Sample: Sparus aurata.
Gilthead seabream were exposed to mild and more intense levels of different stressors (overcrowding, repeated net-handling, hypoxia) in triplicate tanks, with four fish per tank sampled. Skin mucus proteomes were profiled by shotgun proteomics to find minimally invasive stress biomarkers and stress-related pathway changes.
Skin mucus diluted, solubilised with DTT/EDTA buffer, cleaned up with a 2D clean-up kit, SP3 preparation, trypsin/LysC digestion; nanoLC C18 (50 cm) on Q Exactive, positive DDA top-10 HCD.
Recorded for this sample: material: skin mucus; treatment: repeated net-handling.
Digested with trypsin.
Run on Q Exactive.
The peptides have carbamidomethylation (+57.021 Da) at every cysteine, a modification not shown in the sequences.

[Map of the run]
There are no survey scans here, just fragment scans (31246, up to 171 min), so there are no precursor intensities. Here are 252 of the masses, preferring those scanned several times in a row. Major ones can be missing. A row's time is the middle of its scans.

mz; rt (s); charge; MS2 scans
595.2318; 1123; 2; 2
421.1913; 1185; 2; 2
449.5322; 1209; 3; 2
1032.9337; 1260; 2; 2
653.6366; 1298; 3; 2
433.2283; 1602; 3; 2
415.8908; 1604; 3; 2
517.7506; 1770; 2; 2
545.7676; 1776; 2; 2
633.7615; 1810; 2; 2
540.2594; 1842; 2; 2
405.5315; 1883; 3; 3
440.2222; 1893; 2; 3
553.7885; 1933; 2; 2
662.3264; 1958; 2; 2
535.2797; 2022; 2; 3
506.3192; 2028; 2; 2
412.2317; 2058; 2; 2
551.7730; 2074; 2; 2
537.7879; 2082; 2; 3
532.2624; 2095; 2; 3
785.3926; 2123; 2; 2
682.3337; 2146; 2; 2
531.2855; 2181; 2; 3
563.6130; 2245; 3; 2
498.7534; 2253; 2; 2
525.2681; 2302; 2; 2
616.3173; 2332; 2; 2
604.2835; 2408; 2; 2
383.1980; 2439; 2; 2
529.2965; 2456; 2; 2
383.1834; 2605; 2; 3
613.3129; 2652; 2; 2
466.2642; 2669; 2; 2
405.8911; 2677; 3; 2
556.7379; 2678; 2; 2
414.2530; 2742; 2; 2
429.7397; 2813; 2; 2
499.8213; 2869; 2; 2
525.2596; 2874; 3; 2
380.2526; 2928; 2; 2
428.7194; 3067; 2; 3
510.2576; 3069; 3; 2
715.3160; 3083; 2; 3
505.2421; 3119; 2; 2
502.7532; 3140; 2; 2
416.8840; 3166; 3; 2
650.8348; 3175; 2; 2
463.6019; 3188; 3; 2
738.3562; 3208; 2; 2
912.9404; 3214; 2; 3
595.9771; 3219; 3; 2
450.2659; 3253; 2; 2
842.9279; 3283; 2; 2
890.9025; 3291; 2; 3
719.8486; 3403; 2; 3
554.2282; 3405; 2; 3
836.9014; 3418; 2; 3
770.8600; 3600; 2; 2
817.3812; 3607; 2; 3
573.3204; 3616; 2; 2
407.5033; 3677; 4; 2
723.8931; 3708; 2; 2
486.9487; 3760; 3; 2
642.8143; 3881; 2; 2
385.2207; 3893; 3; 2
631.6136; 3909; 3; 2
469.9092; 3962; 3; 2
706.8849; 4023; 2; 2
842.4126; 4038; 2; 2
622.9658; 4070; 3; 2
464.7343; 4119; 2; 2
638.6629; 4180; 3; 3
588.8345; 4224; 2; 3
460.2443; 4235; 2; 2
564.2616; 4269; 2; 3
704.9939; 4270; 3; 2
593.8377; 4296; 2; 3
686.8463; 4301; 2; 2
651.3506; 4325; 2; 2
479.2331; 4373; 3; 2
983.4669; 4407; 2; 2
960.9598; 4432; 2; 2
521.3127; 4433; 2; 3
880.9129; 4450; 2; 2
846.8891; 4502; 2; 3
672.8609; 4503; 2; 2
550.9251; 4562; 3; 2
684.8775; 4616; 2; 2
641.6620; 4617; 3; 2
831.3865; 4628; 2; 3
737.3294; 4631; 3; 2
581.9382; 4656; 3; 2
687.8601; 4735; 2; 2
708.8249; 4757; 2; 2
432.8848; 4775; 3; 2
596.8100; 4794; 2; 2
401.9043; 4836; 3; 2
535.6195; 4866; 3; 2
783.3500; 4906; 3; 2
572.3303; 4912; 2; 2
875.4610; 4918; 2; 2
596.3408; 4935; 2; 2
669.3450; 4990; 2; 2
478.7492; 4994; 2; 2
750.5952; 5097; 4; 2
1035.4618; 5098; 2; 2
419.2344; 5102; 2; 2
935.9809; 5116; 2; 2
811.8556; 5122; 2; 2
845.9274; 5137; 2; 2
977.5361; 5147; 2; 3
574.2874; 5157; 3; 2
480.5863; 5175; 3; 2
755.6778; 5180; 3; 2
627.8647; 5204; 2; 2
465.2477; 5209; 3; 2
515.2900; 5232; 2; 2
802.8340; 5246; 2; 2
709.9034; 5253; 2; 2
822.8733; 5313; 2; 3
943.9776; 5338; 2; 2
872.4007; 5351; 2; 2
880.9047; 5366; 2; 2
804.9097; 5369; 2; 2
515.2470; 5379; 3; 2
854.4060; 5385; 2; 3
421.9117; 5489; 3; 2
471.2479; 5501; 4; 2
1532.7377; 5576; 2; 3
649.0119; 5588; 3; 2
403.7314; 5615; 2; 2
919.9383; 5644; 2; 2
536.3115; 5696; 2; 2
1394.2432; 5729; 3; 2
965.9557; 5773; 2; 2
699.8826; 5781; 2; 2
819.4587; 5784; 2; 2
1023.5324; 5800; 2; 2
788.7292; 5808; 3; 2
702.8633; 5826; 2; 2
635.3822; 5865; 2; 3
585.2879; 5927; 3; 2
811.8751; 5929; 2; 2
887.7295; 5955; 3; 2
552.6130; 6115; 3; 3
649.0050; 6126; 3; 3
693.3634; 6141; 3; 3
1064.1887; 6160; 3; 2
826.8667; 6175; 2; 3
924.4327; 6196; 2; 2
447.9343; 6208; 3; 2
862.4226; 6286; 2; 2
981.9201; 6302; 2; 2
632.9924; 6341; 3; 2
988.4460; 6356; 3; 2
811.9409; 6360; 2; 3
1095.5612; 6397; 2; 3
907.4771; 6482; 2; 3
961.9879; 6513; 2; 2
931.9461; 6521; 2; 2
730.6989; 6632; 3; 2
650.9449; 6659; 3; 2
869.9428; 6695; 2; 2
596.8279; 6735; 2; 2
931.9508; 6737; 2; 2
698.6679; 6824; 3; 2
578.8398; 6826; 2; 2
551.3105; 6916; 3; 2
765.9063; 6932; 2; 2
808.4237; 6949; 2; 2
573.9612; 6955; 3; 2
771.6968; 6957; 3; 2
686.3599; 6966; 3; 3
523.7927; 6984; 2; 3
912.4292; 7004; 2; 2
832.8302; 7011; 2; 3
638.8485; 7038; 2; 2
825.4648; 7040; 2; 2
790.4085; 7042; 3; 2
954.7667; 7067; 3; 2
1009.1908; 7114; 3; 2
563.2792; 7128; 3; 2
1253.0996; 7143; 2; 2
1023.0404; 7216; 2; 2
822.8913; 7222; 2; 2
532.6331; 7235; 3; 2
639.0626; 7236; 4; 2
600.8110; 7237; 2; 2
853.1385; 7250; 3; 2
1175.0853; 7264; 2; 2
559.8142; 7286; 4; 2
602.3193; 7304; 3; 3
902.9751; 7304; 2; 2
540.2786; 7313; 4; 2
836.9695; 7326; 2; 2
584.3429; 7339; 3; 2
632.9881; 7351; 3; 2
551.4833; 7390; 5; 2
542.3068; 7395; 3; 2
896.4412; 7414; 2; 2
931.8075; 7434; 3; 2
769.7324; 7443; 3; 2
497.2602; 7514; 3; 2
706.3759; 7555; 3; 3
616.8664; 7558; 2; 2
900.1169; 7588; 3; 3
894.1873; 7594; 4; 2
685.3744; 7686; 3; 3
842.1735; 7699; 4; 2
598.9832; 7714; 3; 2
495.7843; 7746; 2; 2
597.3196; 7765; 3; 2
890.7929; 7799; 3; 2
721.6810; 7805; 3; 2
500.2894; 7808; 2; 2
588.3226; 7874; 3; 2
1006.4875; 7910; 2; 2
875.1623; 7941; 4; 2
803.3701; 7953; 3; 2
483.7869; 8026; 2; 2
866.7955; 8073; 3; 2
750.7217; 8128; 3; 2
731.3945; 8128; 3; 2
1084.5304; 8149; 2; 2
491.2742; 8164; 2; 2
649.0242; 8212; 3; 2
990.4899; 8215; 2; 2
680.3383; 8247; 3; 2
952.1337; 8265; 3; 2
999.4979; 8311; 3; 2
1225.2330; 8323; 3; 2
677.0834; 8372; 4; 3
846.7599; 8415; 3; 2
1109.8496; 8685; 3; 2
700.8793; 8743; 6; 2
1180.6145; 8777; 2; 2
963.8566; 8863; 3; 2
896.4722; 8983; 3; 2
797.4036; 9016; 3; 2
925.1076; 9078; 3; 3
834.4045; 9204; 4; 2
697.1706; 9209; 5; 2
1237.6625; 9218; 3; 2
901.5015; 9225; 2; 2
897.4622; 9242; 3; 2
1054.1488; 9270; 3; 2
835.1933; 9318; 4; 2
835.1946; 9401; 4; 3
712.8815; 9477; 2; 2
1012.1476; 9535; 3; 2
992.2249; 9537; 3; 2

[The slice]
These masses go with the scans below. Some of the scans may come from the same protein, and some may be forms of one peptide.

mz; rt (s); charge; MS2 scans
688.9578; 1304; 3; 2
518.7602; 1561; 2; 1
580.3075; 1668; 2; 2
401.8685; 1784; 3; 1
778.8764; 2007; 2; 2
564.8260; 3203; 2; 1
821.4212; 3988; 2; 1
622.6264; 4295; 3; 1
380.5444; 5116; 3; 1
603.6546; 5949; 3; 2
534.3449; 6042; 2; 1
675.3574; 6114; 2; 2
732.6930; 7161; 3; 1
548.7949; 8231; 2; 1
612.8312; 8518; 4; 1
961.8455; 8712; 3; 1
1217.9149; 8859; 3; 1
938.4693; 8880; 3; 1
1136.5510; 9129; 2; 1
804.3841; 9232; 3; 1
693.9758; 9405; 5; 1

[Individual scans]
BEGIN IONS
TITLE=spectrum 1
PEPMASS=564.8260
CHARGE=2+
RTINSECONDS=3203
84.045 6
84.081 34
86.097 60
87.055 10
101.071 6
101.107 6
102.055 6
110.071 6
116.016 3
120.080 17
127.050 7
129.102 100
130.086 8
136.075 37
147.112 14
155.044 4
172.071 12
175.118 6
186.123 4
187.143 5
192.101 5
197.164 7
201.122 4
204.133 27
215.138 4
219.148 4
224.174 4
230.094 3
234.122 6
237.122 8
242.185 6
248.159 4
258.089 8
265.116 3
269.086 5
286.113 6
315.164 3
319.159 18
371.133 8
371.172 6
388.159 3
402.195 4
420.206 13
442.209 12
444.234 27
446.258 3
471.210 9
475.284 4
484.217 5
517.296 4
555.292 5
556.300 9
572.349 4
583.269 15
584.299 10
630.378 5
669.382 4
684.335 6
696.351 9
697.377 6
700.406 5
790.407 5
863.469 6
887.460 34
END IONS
Assigned peaks: 147.112 -> y1 +K; 204.133 -> y2 +G; 446.258 -> y4 +IE; 517.296 -> y5 +A; 630.378 -> y6 +I; 790.407 -> y7 +C; 887.460 -> y8 +P; 444.234 -> y8(2+); 242.185 -> b2 +KI; 129.102 -> y1-H2O; 130.086 -> y1-NH3; 186.123 -> y2-H2O; 315.164 -> y3-H2O; 224.174 -> b2-H2O; 101.107 -> a1; 371.172 -> int IPC; 442.209 -> int PCIA; 555.292 -> int PCIAI; 684.335 -> int PCIAIE; 84.045 -> imm(E-H2O); 84.081 -> imm(K-NH3); 86.097 -> imm(L/I); 102.055 -> imm(E)
Interpretation: KIPCIAIEGK (very high)
From: Uncharacterized LOC115571939 (LOC115571939, A0A671WYR0)

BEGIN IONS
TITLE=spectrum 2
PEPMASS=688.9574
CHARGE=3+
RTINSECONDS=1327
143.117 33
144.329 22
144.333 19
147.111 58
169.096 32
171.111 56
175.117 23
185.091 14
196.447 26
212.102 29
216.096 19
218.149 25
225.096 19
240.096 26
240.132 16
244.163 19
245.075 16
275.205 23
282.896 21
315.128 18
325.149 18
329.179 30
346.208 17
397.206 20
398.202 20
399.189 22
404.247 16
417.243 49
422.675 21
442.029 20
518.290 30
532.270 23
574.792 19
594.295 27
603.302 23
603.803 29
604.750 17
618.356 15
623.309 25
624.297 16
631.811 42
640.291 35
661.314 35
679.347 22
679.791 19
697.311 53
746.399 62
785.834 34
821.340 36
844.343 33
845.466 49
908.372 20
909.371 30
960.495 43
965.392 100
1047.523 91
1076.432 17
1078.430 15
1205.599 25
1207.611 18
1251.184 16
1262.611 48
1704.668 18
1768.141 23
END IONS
Assigned peaks: 147.111 -> y1 +K; 218.149 -> y2 +A; 346.208 -> y3 +Q; 417.243 -> y4 +A; 532.270 -> y5 +D; 661.314 -> y6 +E; 821.340 -> y7 +C; 908.372 -> y8 +S; 965.392 -> y9 +G; 169.096 -> b2 +AP; 397.206 -> b4 +VE; 640.291 -> b6 +QD; 697.311 -> b7 +G; 844.343 -> b8 +M[Oxidation]; 329.179 -> y3-NH3; 1076.432 -> y10-NH3; 315.128 -> int DAQ
Interpretation: APVEQDGM[Oxidation]QQGSCEDAQAK (very high)
From: Fetuin B (LOC115591718, A0A671VS13)

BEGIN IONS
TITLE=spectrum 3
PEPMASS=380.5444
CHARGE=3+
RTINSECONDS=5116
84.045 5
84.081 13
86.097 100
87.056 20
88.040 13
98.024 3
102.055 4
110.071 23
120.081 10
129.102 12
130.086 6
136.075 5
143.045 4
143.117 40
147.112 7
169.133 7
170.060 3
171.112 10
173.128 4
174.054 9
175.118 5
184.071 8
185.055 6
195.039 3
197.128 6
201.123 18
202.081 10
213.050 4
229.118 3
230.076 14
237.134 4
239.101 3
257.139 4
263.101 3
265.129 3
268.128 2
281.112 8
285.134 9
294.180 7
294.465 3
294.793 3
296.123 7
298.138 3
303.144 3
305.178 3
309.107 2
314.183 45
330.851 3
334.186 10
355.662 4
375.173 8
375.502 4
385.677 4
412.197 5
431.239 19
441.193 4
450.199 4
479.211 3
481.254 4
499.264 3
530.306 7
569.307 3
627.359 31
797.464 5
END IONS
Assigned peaks: 147.112 -> y1 +K; 294.180 -> y2 +F; 431.239 -> y3 +H; 530.306 -> y4 +V; 627.359 -> y5 +P; 314.183 -> y5(2+); 797.464 -> y7 +GL; 230.076 -> b2 +ND; 129.102 -> y1-H2O; 130.086 -> y1-NH3; 213.050 -> b2-NH3; 87.056 -> a1; 202.081 -> a2; 143.117 -> int IG-CO; 169.133 -> int PV-CO; 171.112 -> int IG; 197.128 -> int PV; 201.123 -> int DI-CO; 229.118 -> int DI; 237.134 -> int VH; 257.139 -> int HF-CO; 285.134 -> int HF; 334.186 -> int PVH; 481.254 -> int PVHF; 84.081 -> imm(K-NH3); 86.097 -> imm(L/I); 88.040 -> imm(D); 110.071 -> imm(H); 120.081 -> imm(F)
Interpretation: NDIGLPVHFK (very high)
From: Uncharacterized LOC115571939 (LOC115571939, A0A671WYR0)

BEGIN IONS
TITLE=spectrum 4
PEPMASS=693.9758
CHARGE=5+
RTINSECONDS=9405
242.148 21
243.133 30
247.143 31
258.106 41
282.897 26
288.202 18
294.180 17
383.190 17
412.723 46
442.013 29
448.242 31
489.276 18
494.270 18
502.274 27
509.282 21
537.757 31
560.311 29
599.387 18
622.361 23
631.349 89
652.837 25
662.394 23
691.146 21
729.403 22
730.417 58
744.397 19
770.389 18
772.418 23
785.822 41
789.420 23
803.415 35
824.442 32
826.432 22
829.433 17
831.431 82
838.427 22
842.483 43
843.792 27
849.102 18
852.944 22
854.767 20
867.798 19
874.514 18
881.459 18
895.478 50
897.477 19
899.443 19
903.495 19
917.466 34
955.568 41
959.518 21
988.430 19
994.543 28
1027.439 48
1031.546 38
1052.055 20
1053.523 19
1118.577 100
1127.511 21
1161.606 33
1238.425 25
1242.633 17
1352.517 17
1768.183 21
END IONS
Assigned peaks: 294.180 -> y2 +FK; 502.274 -> y4 +HA; 744.397 -> y6 +EL; 831.431 -> y7 +S; 1031.546 -> y9 +SL; 1118.577 -> y10 +S; 881.459 -> y26(3+); 509.282 -> b5; 622.361 -> b6 +I; 824.442 -> b8 +MA; 412.723 -> b8(2+); 895.478 -> b9 +A; 448.242 -> b9(2+); 994.543 -> b10 +V; 242.148 -> int AAV; 258.106 -> int GEA
Interpretation: KHGSVIMAAVGEAIGKIDDLTGALSSLSELHAFK (high)
From: Alpha-2 globin (Q19LH2)

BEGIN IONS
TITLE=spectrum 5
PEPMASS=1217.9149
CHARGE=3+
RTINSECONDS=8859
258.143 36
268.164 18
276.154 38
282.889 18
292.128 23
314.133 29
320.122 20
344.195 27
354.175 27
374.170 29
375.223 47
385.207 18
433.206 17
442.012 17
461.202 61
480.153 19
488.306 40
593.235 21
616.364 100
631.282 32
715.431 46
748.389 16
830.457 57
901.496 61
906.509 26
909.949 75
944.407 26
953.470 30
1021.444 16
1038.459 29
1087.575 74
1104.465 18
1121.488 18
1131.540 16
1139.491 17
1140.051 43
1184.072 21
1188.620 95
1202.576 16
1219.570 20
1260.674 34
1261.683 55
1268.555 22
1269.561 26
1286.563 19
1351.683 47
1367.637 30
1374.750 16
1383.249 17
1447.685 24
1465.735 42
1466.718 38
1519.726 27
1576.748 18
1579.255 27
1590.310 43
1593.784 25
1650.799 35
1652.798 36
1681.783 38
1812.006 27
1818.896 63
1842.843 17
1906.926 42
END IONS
Assigned peaks: 276.154 -> y2 +EK; 375.223 -> y3 +V; 488.306 -> y4 +L; 616.364 -> y6 +GA; 715.431 -> y7 +V; 830.457 -> y8 +D; 901.496 -> y9 +A; 1087.575 -> y10 +W; 1188.620 -> y11 +T; 1351.683 -> y12 +Y; 1465.735 -> y13 +N; 1593.784 -> y14 +Q; 1650.799 -> y15 +G; 1818.896 -> y17 +PA; 909.949 -> y17(2+); 953.470 -> y18(2+) +S; 1140.051 -> y21(2+) +PEF; 1038.459 -> b9; 1139.491 -> b10 +T; 1286.563 -> b11 +F; 258.143 -> y2-H2O; 1576.748 -> y14-NH3; 1131.540 -> y21-NH3(2+); 480.153 -> b4-H2O; 593.235 -> b5-H2O; 1121.488 -> b10-H2O; 1268.555 -> b11-H2O; 314.133 -> int SPE; 354.175 -> int PAGQ; 374.170 -> int PEF; 433.206 -> int TFSP; 461.202 -> int FSPE; 631.282 -> int PAGQNY; 1269.561 -> b11-H2O isotope
Interpretation: SCYSLADQLTFSPEFSPAGQNYTWADVGALVEK (high)
From: Glycogen debranching enzyme (AGL, A0A671UFB2)

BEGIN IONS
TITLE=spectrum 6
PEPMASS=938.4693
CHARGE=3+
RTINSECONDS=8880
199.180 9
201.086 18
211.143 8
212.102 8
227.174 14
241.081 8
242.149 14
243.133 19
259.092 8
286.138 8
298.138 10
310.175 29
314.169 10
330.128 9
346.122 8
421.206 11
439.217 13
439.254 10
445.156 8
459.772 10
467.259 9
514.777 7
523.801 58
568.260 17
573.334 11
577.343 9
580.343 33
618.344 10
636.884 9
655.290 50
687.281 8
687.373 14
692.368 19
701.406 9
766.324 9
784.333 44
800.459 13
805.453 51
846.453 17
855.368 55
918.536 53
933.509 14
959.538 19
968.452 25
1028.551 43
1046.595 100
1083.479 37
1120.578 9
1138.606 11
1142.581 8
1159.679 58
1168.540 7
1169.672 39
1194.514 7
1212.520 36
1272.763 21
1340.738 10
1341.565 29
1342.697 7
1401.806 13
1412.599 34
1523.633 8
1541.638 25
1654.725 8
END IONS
Assigned peaks: 310.175 -> y2 +YK; 439.217 -> y3 +E; 568.260 -> y4 +E; 655.290 -> y5 +S; 784.333 -> y6 +E; 855.368 -> y7 +A; 968.452 -> y8 +L; 1083.479 -> y9 +D; 1212.520 -> y10 +E; 1341.565 -> y11 +E; 1412.599 -> y12 +A; 1541.638 -> y13 +E; 1654.725 -> y14 +L; 577.343 -> b6; 692.368 -> b7 +D; 805.453 -> b8 +L; 918.536 -> b9 +L; 459.772 -> b9(2+); 1046.595 -> b10 +Q; 523.801 -> b10(2+); 1159.679 -> b11 +L; 580.343 -> b11(2+); 1272.763 -> b12 +L; 636.884 -> b12(2+); 1401.806 -> b13 +E; 701.406 -> b13(2+); 421.206 -> y3-H2O; 766.324 -> y6-H2O; 1194.514 -> y10-H2O; 1523.633 -> y13-H2O; 199.180 -> int LL-CO; 201.086 -> int EA; 227.174 -> int LL; 241.081 -> int EE-H2O; 242.149 -> int LQ; 243.133 -> int LE; 259.092 -> int EE; 314.169 -> int LEA; 330.128 -> int EAE; 346.122 -> int ESE; 445.156 -> int AEED
Interpretation: LAIAHADLLQLLEAEEDLAESEEYK (high)
From: Tubulin-specific chaperone A (TBCA, A0A671V0R4)

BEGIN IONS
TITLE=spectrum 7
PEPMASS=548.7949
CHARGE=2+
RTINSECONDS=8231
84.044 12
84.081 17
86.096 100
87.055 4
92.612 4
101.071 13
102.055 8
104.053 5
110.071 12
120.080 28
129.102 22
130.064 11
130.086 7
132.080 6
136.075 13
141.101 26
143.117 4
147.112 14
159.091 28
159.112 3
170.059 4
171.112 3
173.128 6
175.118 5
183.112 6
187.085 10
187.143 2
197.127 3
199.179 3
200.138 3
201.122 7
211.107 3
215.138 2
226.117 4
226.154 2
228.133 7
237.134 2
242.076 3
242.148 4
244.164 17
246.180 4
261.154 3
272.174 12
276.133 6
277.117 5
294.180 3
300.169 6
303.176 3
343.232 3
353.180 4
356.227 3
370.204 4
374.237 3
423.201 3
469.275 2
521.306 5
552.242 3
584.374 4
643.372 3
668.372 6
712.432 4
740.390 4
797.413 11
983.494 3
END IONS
Assigned peaks: 147.112 -> y1 +K; 246.180 -> y2 +V; 374.237 -> y3 +Q; 521.306 -> y4 +F; 261.154 -> y4(2+); 668.372 -> y5 +F; 797.413 -> y6 +E; 983.494 -> y7 +W; 300.169 -> b2 +LW; 129.102 -> y1-H2O; 130.086 -> y1-NH3; 356.227 -> y3-H2O; 272.174 -> a2; 200.138 -> int QV-CO; 228.133 -> int QV; 276.133 -> int FQ; 277.117 -> int EF; 423.201 -> int FFQ; 552.242 -> int EFFQ; 84.044 -> imm(E-H2O); 84.081 -> imm(K-NH3); 86.096 -> imm(L/I); 101.071 -> imm(Q); 102.055 -> imm(E); 120.080 -> imm(F); 159.091 -> imm(W)
Interpretation: LWEFFQVK (very high)
From: Glycogen debranching enzyme (AGL, A0A671UFB2)

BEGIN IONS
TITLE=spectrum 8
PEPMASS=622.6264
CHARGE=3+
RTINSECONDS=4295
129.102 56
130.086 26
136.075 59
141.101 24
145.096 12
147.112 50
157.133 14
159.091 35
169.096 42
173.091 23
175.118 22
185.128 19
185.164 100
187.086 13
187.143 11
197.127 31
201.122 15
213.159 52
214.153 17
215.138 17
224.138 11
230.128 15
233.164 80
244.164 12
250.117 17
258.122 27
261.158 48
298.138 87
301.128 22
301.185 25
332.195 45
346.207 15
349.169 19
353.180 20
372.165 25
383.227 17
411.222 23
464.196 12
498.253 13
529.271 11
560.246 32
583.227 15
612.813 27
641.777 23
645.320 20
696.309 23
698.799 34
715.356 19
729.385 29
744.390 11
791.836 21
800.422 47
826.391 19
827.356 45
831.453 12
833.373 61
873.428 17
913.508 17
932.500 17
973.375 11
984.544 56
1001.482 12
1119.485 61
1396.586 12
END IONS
Assigned peaks: 147.112 -> y1 +K; 349.169 -> y3 +SD; 464.196 -> y4 +D; 1119.485 -> y10; 560.246 -> y10(2+); 641.777 -> y11(2+) +Y; 1396.586 -> y12 +N; 698.799 -> y12(2+); 791.836 -> y13(2+) +W; 827.356 -> y14(2+) +A; 213.159 -> b2 +VL; 129.102 -> y1-H2O; 130.086 -> y1-NH3; 185.164 -> a2; 372.165 -> int AWN; 136.075 -> imm(Y); 159.091 -> imm(W)
Interpretation: VLAWNYPTGREDDSDK (very high)
From: Glycogen debranching enzyme (AGL, A0A671UFB2)

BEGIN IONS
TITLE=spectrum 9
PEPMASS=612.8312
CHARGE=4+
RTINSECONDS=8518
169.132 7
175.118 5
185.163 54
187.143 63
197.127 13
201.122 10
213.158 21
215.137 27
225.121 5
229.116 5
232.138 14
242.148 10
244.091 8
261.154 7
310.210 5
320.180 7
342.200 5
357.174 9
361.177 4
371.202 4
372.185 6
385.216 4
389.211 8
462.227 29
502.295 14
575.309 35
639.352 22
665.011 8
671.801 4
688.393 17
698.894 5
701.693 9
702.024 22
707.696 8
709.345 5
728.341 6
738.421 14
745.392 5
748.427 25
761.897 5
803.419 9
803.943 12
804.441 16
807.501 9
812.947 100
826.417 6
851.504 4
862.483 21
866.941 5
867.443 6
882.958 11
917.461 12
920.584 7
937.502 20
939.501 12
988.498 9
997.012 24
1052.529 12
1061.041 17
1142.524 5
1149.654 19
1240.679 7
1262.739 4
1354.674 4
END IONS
Assigned peaks: 261.154 -> y2 +NK; 389.211 -> y3 +Q; 502.295 -> y4 +L; 639.352 -> y5 +H; 320.180 -> y5(2+); 738.421 -> y6 +V; 851.504 -> y7 +I; 761.897 -> y12(2+); 826.417 -> y13(2+) +E; 882.958 -> y14(2+) +I; 939.501 -> y15(2+) +L; 997.012 -> y16(2+) +D; 665.011 -> y16(3+); 1061.041 -> y17(2+) +Q; 707.696 -> y17(3+); 745.392 -> y18(3+) +I; 215.137 -> b2 +LT; 371.202 -> y3-H2O; 372.185 -> y3-NH3; 988.498 -> y16-NH3(2+); 1052.529 -> y17-NH3(2+); 197.127 -> b2-H2O; 310.210 -> b3-H2O; 187.143 -> a2; 342.200 -> int DLI; 357.174 -> int IQD
Interpretation: LTIQDLIERQEEEIVHLQNK (very high)
From: Uncharacterized LOC115571939 (LOC115571939, A0A671WYR0)

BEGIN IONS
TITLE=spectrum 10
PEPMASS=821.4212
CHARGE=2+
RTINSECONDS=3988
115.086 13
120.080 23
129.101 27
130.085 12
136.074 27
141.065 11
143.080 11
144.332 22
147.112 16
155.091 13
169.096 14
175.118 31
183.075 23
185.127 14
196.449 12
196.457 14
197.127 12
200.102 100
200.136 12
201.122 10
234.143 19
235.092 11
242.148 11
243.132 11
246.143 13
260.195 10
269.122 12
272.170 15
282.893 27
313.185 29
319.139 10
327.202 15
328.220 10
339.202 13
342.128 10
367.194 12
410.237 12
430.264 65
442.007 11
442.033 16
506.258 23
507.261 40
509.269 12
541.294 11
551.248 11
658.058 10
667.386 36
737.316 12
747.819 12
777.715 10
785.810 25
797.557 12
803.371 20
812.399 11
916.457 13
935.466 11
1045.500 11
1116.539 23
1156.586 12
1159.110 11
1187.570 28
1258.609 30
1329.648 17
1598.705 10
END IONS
Assigned peaks: no ion series assigned
Interpretation: unidentified

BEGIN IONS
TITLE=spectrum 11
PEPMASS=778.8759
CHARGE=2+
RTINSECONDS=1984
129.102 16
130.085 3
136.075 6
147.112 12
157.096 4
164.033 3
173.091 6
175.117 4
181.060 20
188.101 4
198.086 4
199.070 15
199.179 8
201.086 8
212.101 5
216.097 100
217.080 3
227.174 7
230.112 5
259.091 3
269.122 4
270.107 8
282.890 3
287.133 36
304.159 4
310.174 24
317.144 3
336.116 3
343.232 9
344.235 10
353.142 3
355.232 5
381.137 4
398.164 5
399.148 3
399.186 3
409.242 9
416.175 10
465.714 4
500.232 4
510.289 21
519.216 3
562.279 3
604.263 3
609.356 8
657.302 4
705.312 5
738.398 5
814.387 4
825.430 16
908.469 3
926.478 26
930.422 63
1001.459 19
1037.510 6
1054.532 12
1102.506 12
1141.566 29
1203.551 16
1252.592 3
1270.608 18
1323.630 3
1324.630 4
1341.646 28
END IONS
Assigned peaks: 147.112 -> y1 +K; 310.174 -> y2 +Y; 409.242 -> y3 +V; 510.289 -> y4 +T; 609.356 -> y5 +V; 738.398 -> y6 +E; 825.430 -> y7 +S; 926.478 -> y8 +T; 1054.532 -> y9 +Q; 1141.566 -> y10 +S; 1270.608 -> y11 +E; 1341.646 -> y12 +A; 216.097 -> b2 +SQ; 287.133 -> b3 +A; 416.175 -> b4 +E; 129.102 -> y1-H2O; 130.085 -> y1-NH3; 908.469 -> y8-H2O; 1037.510 -> y9-NH3; 562.279 -> y10-H2O(2+); 1252.592 -> y11-H2O; 1323.630 -> y12-H2O; 198.086 -> b2-H2O; 199.070 -> b2-NH3; 269.122 -> b3-H2O; 270.107 -> b3-NH3; 398.164 -> b4-H2O; 399.148 -> b4-NH3; 188.101 -> a2; 173.091 -> int AE-CO; 201.086 -> int AE; 212.101 -> int QT-H2O; 217.080 -> int ES; 230.112 -> int QT; 317.144 -> int SQT; 136.075 -> imm(Y); 1324.630 -> y12-H2O isotope
Interpretation: SQAESQTSEVTVYK (very high)
From: Uncharacterized LOC115571939 (LOC115571939, A0A671WYR0)
Apparently also in the isolation window: LLQTTAPQTGGGEER (2+), giving 175.117 -> y1; 227.174 -> b2; 304.159 -> y2; 355.232 -> b3; 604.263 -> y6; 705.312 -> y7; 930.422 -> y9; 1001.459 -> y10; 1102.506 -> y11; 1203.551 -> y12

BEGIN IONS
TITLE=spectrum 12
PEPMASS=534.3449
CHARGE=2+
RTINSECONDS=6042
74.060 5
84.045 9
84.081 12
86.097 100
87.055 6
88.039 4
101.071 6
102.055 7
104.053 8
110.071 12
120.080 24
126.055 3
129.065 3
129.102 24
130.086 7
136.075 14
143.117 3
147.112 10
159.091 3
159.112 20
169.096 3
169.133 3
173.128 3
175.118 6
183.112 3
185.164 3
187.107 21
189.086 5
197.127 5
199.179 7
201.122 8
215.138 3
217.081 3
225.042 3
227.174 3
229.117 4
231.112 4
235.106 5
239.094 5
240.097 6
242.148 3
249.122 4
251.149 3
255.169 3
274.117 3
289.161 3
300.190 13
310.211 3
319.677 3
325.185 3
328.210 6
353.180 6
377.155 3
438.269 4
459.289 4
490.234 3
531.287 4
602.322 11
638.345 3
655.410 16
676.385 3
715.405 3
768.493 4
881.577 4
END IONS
Assigned peaks: 147.112 -> y1 +K; 459.289 -> y4 +LQA; 655.410 -> y6 +PV; 328.210 -> y6(2+); 768.493 -> y7 +L; 881.577 -> y8 +L; 187.107 -> b2 +SV; 300.190 -> b3 +L; 129.102 -> y1-H2O; 130.086 -> y1-NH3; 201.122 -> y2-NH3; 169.096 -> b2-H2O; 159.112 -> a2; 169.133 -> int PV-CO; 197.127 -> int PV; 199.179 -> int LL-CO; 227.174 -> int LL; 242.148 -> int LQ; 310.211 -> int LPV; 438.269 -> int PVLQ; 84.045 -> imm(Q-NH3); 84.081 -> imm(K-NH3); 86.097 -> imm(L/I); 101.071 -> imm(Q)
Interpretation: SVLLPVLQAK (very high)
From: PDS5 cohesin associated factor B (PDS5B, A0A671XSJ4)

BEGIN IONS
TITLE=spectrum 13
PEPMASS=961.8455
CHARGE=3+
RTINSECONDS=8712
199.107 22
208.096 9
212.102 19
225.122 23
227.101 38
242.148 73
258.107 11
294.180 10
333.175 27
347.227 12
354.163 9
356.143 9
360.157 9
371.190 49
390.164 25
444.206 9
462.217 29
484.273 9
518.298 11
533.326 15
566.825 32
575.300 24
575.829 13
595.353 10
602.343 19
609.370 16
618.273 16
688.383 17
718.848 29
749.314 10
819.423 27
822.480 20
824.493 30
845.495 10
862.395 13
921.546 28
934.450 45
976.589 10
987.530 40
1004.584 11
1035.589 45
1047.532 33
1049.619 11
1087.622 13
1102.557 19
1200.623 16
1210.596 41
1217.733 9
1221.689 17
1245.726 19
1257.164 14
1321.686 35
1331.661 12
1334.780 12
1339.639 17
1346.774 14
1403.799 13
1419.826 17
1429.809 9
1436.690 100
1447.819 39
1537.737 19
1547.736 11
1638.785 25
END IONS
Assigned peaks: 333.175 -> y3 +GEK; 462.217 -> y4 +E; 575.300 -> y5 +I; 688.383 -> y6 +L; 819.423 -> y7 +M; 934.450 -> y8 +D; 1047.532 -> y9 +I; 1210.596 -> y10 +Y; 1339.639 -> y11 +E; 1436.690 -> y12 +P; 718.848 -> y12(2+); 1537.737 -> y13 +T; 1638.785 -> y14 +T; 1200.623 -> y21(2+); 1257.164 -> y22(2+) +I; 1321.686 -> y23(2+) +E; 242.148 -> b2 +LQ; 371.190 -> b3 +E; 484.273 -> b4 +I; 824.493 -> b7 +ALR; 921.546 -> b8 +P; 1035.589 -> b9 +N; 518.298 -> b9(2+); 566.825 -> b10(2+) +P; 1245.726 -> b11 +L; 1346.774 -> b12 +T; 1447.819 -> b13 +T; 444.206 -> y4-H2O; 225.122 -> b2-NH3; 354.163 -> b3-NH3; 1429.809 -> b13-H2O; 1217.733 -> a11; 1419.826 -> a13; 199.107 -> int TP; 212.102 -> int PN; 227.101 -> int PE; 258.107 -> int QE; 360.157 -> int IDM; 390.164 -> int PEY; 618.273 -> int PEYID; 749.314 -> int PEYIDM
Interpretation: LQEIALRPNPLTTPEYIDMLIEGEK (very high)
From: Uncharacterized LOC115571939 (LOC115571939, A0A671WYR0)

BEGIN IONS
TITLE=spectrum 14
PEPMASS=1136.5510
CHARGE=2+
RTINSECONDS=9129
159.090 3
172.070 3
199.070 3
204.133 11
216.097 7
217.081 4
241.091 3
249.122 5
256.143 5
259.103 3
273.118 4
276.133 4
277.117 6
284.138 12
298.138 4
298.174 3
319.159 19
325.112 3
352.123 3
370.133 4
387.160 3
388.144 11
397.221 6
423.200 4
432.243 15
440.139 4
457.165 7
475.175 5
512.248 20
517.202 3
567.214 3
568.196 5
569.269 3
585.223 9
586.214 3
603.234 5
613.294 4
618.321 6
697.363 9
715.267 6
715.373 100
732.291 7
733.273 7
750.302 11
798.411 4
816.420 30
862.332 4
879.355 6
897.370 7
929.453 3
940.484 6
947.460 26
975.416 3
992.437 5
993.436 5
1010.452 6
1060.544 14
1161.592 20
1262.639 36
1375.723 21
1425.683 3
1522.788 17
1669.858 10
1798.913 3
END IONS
Assigned peaks: 204.133 -> y2 +GK; 319.159 -> y3 +D; 432.243 -> y4 +L; 618.321 -> y5 +W; 715.373 -> y6 +P; 816.420 -> y7 +T; 947.460 -> y8 +M; 1060.544 -> y9 +I; 1161.592 -> y10 +T; 1262.639 -> y11 +T; 1375.723 -> y12 +I; 1522.788 -> y13 +F; 1669.858 -> y14 +F; 217.081 -> b2 +DT; 388.144 -> b4 +NG; 475.175 -> b5 +S; 603.234 -> b6 +Q; 750.302 -> b7 +F; 897.370 -> b8 +F; 1010.452 -> b9 +I; 697.363 -> y6-H2O; 798.411 -> y7-H2O; 929.453 -> y8-H2O; 199.070 -> b2-H2O; 370.133 -> b4-H2O; 457.165 -> b5-H2O; 585.223 -> b6-H2O; 732.291 -> b7-H2O; 733.273 -> b7-NH3; 879.355 -> b8-H2O; 992.437 -> b9-H2O; 172.070 -> int NG; 216.097 -> int TN; 241.091 -> int NGS-H2O; 256.143 -> int PW-CO; 259.103 -> int NGS; 273.118 -> int TNG; 276.133 -> int QF; 284.138 -> int PW; 387.160 -> int NGSQ; 397.221 -> int PWL; 423.200 -> int QFF; 512.248 -> int PWLD; 569.269 -> int PWLDG; 159.090 -> imm(W); 993.436 -> b9-H2O isotope
Interpretation: DTNGSQFFITTIMTPWLDGK (very high)
From: Peptidyl-prolyl cis-trans isomerase (PPIB, A0A671WUB1)

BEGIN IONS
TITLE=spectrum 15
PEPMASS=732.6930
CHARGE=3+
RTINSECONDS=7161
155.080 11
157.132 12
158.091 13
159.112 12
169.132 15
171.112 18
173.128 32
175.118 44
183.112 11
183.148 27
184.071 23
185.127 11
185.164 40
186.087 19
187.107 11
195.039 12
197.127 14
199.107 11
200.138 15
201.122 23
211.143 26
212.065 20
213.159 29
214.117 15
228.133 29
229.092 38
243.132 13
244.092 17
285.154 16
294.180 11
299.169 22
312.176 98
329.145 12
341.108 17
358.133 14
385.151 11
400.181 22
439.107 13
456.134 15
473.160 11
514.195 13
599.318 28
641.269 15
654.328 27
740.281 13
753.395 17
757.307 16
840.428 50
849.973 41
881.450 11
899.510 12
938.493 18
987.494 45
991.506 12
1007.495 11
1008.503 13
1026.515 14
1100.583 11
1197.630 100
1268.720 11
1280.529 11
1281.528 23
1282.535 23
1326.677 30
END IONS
Assigned peaks: 175.118 -> y1 +R; 312.176 -> y2 +H; 654.328 -> y5 +NID; 753.395 -> y6 +V; 840.428 -> y7 +S; 987.494 -> y8 +F; 1100.583 -> y9 +L; 1197.630 -> y10 +P; 599.318 -> y10(2+); 1326.677 -> y11 +E; 229.092 -> b2 +NN; 358.133 -> b3 +E; 473.160 -> b4 +D; 757.307 -> b7 +VNA; 158.091 -> y1-NH3; 212.065 -> b2-NH3; 341.108 -> b3-NH3; 456.134 -> b4-NH3; 740.281 -> b7-NH3; 157.132 -> int AI-CO; 159.112 -> int SV-CO; 183.148 -> int PL-CO; 185.127 -> int AI; 186.087 -> int NA; 187.107 -> int SV; 200.138 -> int NI-CO; 211.143 -> int PL; 214.117 -> int VN; 228.133 -> int NI; 243.132 -> int IE; 244.092 -> int NE; 285.154 -> int VNA; 299.169 -> int NAI; 329.145 -> int DVN; 400.181 -> int DVNA
Interpretation: NNEDVNAIEPLFSVNIDHR (very high)
From: Translocon-associated protein subunit delta (SSR4, A0A671XPW9)

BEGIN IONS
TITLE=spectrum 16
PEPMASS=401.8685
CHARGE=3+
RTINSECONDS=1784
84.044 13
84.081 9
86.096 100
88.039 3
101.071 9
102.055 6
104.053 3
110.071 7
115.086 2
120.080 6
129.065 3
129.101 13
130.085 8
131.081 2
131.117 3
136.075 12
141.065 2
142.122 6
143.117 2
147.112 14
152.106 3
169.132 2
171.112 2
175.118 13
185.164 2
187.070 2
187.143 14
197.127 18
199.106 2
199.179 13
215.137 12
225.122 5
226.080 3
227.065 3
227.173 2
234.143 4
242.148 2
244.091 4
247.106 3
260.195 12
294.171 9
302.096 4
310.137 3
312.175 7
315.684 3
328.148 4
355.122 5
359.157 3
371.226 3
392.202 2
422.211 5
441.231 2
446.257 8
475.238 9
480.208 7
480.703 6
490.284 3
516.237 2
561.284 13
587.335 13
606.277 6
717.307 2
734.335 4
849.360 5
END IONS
Assigned peaks: 175.118 -> y1 +R; 312.175 -> y2 +H; 475.238 -> y3 +Y; 606.277 -> y4 +M; 734.335 -> y5 +Q; 849.360 -> y6 +D; 227.173 -> b2 +II; 717.307 -> y5-NH3; 359.157 -> y5-NH3(2+); 480.208 -> y7-H2O(2+); 480.703 -> y7-NH3(2+); 199.179 -> a2; 242.148 -> int IQ; 244.091 -> int QD; 84.044 -> imm(Q-NH3); 86.096 -> imm(L/I); 88.039 -> imm(D); 101.071 -> imm(Q); 104.053 -> imm(M); 110.071 -> imm(H); 136.075 -> imm(Y)
Interpretation: IIQDQMYHR (very high)
From: Glycogen debranching enzyme (AGL, A0A671UFB2)

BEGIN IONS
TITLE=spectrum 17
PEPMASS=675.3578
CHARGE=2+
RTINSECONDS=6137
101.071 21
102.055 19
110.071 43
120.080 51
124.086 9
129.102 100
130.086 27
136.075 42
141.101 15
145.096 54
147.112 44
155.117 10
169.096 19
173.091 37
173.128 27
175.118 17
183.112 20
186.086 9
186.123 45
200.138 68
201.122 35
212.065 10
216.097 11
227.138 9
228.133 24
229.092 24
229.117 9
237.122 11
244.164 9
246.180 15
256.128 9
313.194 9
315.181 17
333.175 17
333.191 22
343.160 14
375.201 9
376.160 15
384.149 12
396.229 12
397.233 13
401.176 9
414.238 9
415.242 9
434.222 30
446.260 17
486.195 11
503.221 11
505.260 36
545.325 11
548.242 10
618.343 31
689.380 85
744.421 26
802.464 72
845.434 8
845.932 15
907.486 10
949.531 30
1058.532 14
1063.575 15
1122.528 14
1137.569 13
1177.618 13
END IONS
Assigned peaks: 147.112 -> y1 +K; 333.175 -> y3 +GE; 434.222 -> y4 +T; 505.260 -> y5 +A; 618.343 -> y6 +L; 689.380 -> y7 +A; 802.464 -> y8 +L; 949.531 -> y9 +F; 1063.575 -> y10 +N; 1177.618 -> y11 +N; 173.091 -> b2 +TA; 401.176 -> b4 +NN; 548.242 -> b5 +F; 129.102 -> y1-H2O; 130.086 -> y1-NH3; 384.149 -> b4-NH3; 145.096 -> a2; 375.201 -> int NFL; 376.160 -> int NNF; 102.055 -> imm(E); 120.080 -> imm(F)
Interpretation: TANNFLALATGEK (very high)
From: Peptidyl-prolyl cis-trans isomerase (PPIB, A0A671WUB1)

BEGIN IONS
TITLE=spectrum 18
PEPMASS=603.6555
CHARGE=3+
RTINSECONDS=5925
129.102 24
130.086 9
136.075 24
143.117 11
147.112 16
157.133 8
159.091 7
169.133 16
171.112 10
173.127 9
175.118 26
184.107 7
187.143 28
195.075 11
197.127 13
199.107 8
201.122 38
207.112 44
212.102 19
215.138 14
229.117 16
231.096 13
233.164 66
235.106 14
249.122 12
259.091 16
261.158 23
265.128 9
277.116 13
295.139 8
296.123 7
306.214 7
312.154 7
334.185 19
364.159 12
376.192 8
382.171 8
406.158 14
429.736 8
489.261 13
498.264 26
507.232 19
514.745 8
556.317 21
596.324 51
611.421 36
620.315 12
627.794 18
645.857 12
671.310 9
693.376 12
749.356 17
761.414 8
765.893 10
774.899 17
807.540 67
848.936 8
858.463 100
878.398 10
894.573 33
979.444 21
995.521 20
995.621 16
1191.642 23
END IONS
Assigned peaks: 175.118 -> y1 +R; 761.414 -> y7; 858.463 -> y8 +P; 429.736 -> y8(2+); 995.521 -> y9 +H; 498.264 -> y9(2+); 1191.642 -> y11 +PV; 596.324 -> y11(2+); 645.857 -> y12(2+) +V; 774.899 -> y14(2+) +EE; 261.158 -> b2 +LF; 489.261 -> y9-H2O(2+); 765.893 -> y14-H2O(2+); 233.164 -> a2; 334.185 -> int PVH; 406.158 -> int FEE
Interpretation: LFEEVPVHPSAVISER (high)
From: Translation initiation factor eIF2B subunit gamma (EIF2B3, A0A671X990)

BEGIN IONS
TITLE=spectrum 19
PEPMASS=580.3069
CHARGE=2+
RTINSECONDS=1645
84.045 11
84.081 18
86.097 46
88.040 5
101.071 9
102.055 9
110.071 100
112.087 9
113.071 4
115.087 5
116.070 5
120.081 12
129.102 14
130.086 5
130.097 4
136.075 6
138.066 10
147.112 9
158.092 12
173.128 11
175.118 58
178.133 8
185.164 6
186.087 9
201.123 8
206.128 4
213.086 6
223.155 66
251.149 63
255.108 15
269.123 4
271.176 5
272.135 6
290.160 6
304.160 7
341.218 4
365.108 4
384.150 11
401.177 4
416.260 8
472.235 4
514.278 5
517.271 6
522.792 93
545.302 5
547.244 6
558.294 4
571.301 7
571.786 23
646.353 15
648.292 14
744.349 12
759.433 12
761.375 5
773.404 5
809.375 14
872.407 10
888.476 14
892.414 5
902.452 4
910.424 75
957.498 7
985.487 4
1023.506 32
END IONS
Assigned peaks: 175.118 -> y1 +R; 416.260 -> y3 +QI; 545.302 -> y4 +E; 646.353 -> y5 +T; 759.433 -> y6 +I; 888.476 -> y7 +E; 522.792 -> y8(2+) +R; 272.135 -> b2 +DR; 401.177 -> b3 +E; 744.349 -> b6 +ITE; 872.407 -> b7 +Q; 985.487 -> b8 +I; 158.092 -> y1-NH3; 271.176 -> y2-NH3; 514.278 -> y8-NH3(2+); 255.108 -> b2-NH3; 384.150 -> b3-NH3; 88.040 -> a1; 957.498 -> a8; 571.301 -> parent-H2O(2+); 571.786 -> parent-NH3(2+); 84.045 -> imm(E-H2O); 86.097 -> imm(L/I); 101.071 -> imm(Q); 102.055 -> imm(E); 112.087 -> imm(R-NH3)
Interpretation: DREITEQIR (very high)
From: Uncharacterized LOC115571939 (LOC115571939, A0A671WYR0)
Apparently also in the isolation window: HLTYENVER (2+), giving 251.149 -> b2; 304.160 -> y2; 517.271 -> y4; 809.375 -> y6; 910.424 -> y7; 1023.506 -> y8

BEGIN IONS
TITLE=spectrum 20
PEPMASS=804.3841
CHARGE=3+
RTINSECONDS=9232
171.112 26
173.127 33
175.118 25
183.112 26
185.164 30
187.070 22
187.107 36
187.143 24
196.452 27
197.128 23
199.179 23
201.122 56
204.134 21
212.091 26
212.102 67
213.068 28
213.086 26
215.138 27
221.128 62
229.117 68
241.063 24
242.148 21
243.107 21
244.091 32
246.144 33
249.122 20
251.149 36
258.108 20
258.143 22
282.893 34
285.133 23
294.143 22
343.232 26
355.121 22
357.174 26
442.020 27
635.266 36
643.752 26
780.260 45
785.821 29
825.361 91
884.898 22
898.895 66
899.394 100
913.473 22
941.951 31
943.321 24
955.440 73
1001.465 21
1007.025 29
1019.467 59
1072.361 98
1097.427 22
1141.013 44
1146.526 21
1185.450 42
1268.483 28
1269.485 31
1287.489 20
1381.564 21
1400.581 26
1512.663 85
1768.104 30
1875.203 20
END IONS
Assigned peaks: no ion series assigned
Interpretation: no confident match

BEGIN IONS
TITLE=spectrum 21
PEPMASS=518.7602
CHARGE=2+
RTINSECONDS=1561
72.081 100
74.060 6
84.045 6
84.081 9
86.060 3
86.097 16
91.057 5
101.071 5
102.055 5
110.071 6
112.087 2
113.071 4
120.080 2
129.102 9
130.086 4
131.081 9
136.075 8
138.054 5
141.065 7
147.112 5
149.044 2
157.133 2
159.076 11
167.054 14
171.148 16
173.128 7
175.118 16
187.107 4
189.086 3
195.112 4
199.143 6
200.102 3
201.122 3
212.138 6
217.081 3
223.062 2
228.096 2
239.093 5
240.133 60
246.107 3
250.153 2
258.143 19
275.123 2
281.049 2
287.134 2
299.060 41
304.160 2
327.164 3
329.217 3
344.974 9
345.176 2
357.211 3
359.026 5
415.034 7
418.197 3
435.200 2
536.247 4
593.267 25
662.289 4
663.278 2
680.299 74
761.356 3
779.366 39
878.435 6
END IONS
Assigned peaks: 175.118 -> y1 +R; 304.160 -> y2 +E; 435.200 -> y3 +M; 536.247 -> y4 +T; 593.267 -> y5 +G; 680.299 -> y6 +S; 779.366 -> y7 +V; 878.435 -> y8 +V; 159.076 -> b2 +GT; 258.143 -> b3 +V; 357.211 -> b4 +V; 287.134 -> y2-NH3; 662.289 -> y6-H2O; 663.278 -> y6-NH3; 761.356 -> y7-H2O; 141.065 -> b2-H2O; 240.133 -> b3-H2O; 131.081 -> a2; 329.217 -> a4; 171.148 -> int VV-CO; 173.128 -> int TV-CO; 187.107 -> int VS; 199.143 -> int VV; 201.122 -> int TV; 228.096 -> int SGT-H2O; 246.107 -> int SGT; 345.176 -> int VSGT; 72.081 -> imm(V); 74.060 -> imm(T); 84.045 -> imm(E-H2O); 102.055 -> imm(E); 112.087 -> imm(R-NH3)
Interpretation: GTVVSGTMER (very high)
From: Elongation factor Tu (TUFM, A0A671VS84)

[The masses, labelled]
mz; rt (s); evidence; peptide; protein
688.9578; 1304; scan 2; APVEQDGM[Oxidation]QQGSCEDAQAK; Fetuin B (A0A671VS13)
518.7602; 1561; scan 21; GTVVSGTMER; TUFM
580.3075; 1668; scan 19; DREITEQIR; Uncharacterized LOC115571939 (A0A671WYR0)
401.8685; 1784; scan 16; IIQDQMYHR; AGL
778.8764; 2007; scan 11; SQAESQTSEVTVYK; Uncharacterized LOC115571939 (A0A671WYR0)
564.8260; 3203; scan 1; KIPCIAIEGK; Uncharacterized LOC115571939 (A0A671WYR0)
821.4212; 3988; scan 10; no label; -
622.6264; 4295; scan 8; VLAWNYPTGREDDSDK; AGL
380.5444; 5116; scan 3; NDIGLPVHFK; Uncharacterized LOC115571939 (A0A671WYR0)
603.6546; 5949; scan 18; LFEEVPVHPSAVISER; EIF2B3
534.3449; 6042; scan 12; SVLLPVLQAK; PDS5B
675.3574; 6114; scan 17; TANNFLALATGEK; PPIB
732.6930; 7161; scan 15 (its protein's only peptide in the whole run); NNEDVNAIEPLFSVNIDHR; SSR4 (rests on one peptide)
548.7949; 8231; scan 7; LWEFFQVK; AGL
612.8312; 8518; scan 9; LTIQDLIERQEEEIVHLQNK; Uncharacterized LOC115571939 (A0A671WYR0)
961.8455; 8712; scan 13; LQEIALRPNPLTTPEYIDMLIEGEK; Uncharacterized LOC115571939 (A0A671WYR0)
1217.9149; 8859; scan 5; SCYSLADQLTFSPEFSPAGQNYTWADVGALVEK; AGL
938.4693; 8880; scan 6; LAIAHADLLQLLEAEEDLAESEEYK; TBCA
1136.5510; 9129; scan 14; DTNGSQFFITTIMTPWLDGK; PPIB
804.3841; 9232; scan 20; no label; -
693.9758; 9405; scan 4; KHGSVIMAAVGEAIGKIDDLTGALSSLSELHAFK; Alpha-2 globin (Q19LH2)

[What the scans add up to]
- Scans 1, 3, 9, 11, 13 and 19: 6 peptides of Uncharacterized LOC115571939 (LOC115571939, A0A671WYR0). These scans cover residues 182-191, 802-815, 845-853, 930-939, 1149-1168 and 1183-1207 of its 1270 residues.
- Scans 5, 7, 8 and 16: 4 peptides of Glycogen debranching enzyme (AGL, A0A671UFB2). These scans cover residues 72-87, 180-212, 307-314 and 345-353 of its 1542 residues.
- Scans 14 and 17: 2 peptides of Peptidyl-prolyl cis-trans isomerase (PPIB, A0A671WUB1). These scans cover residues 72-84 and 146-165 of its 216 residues.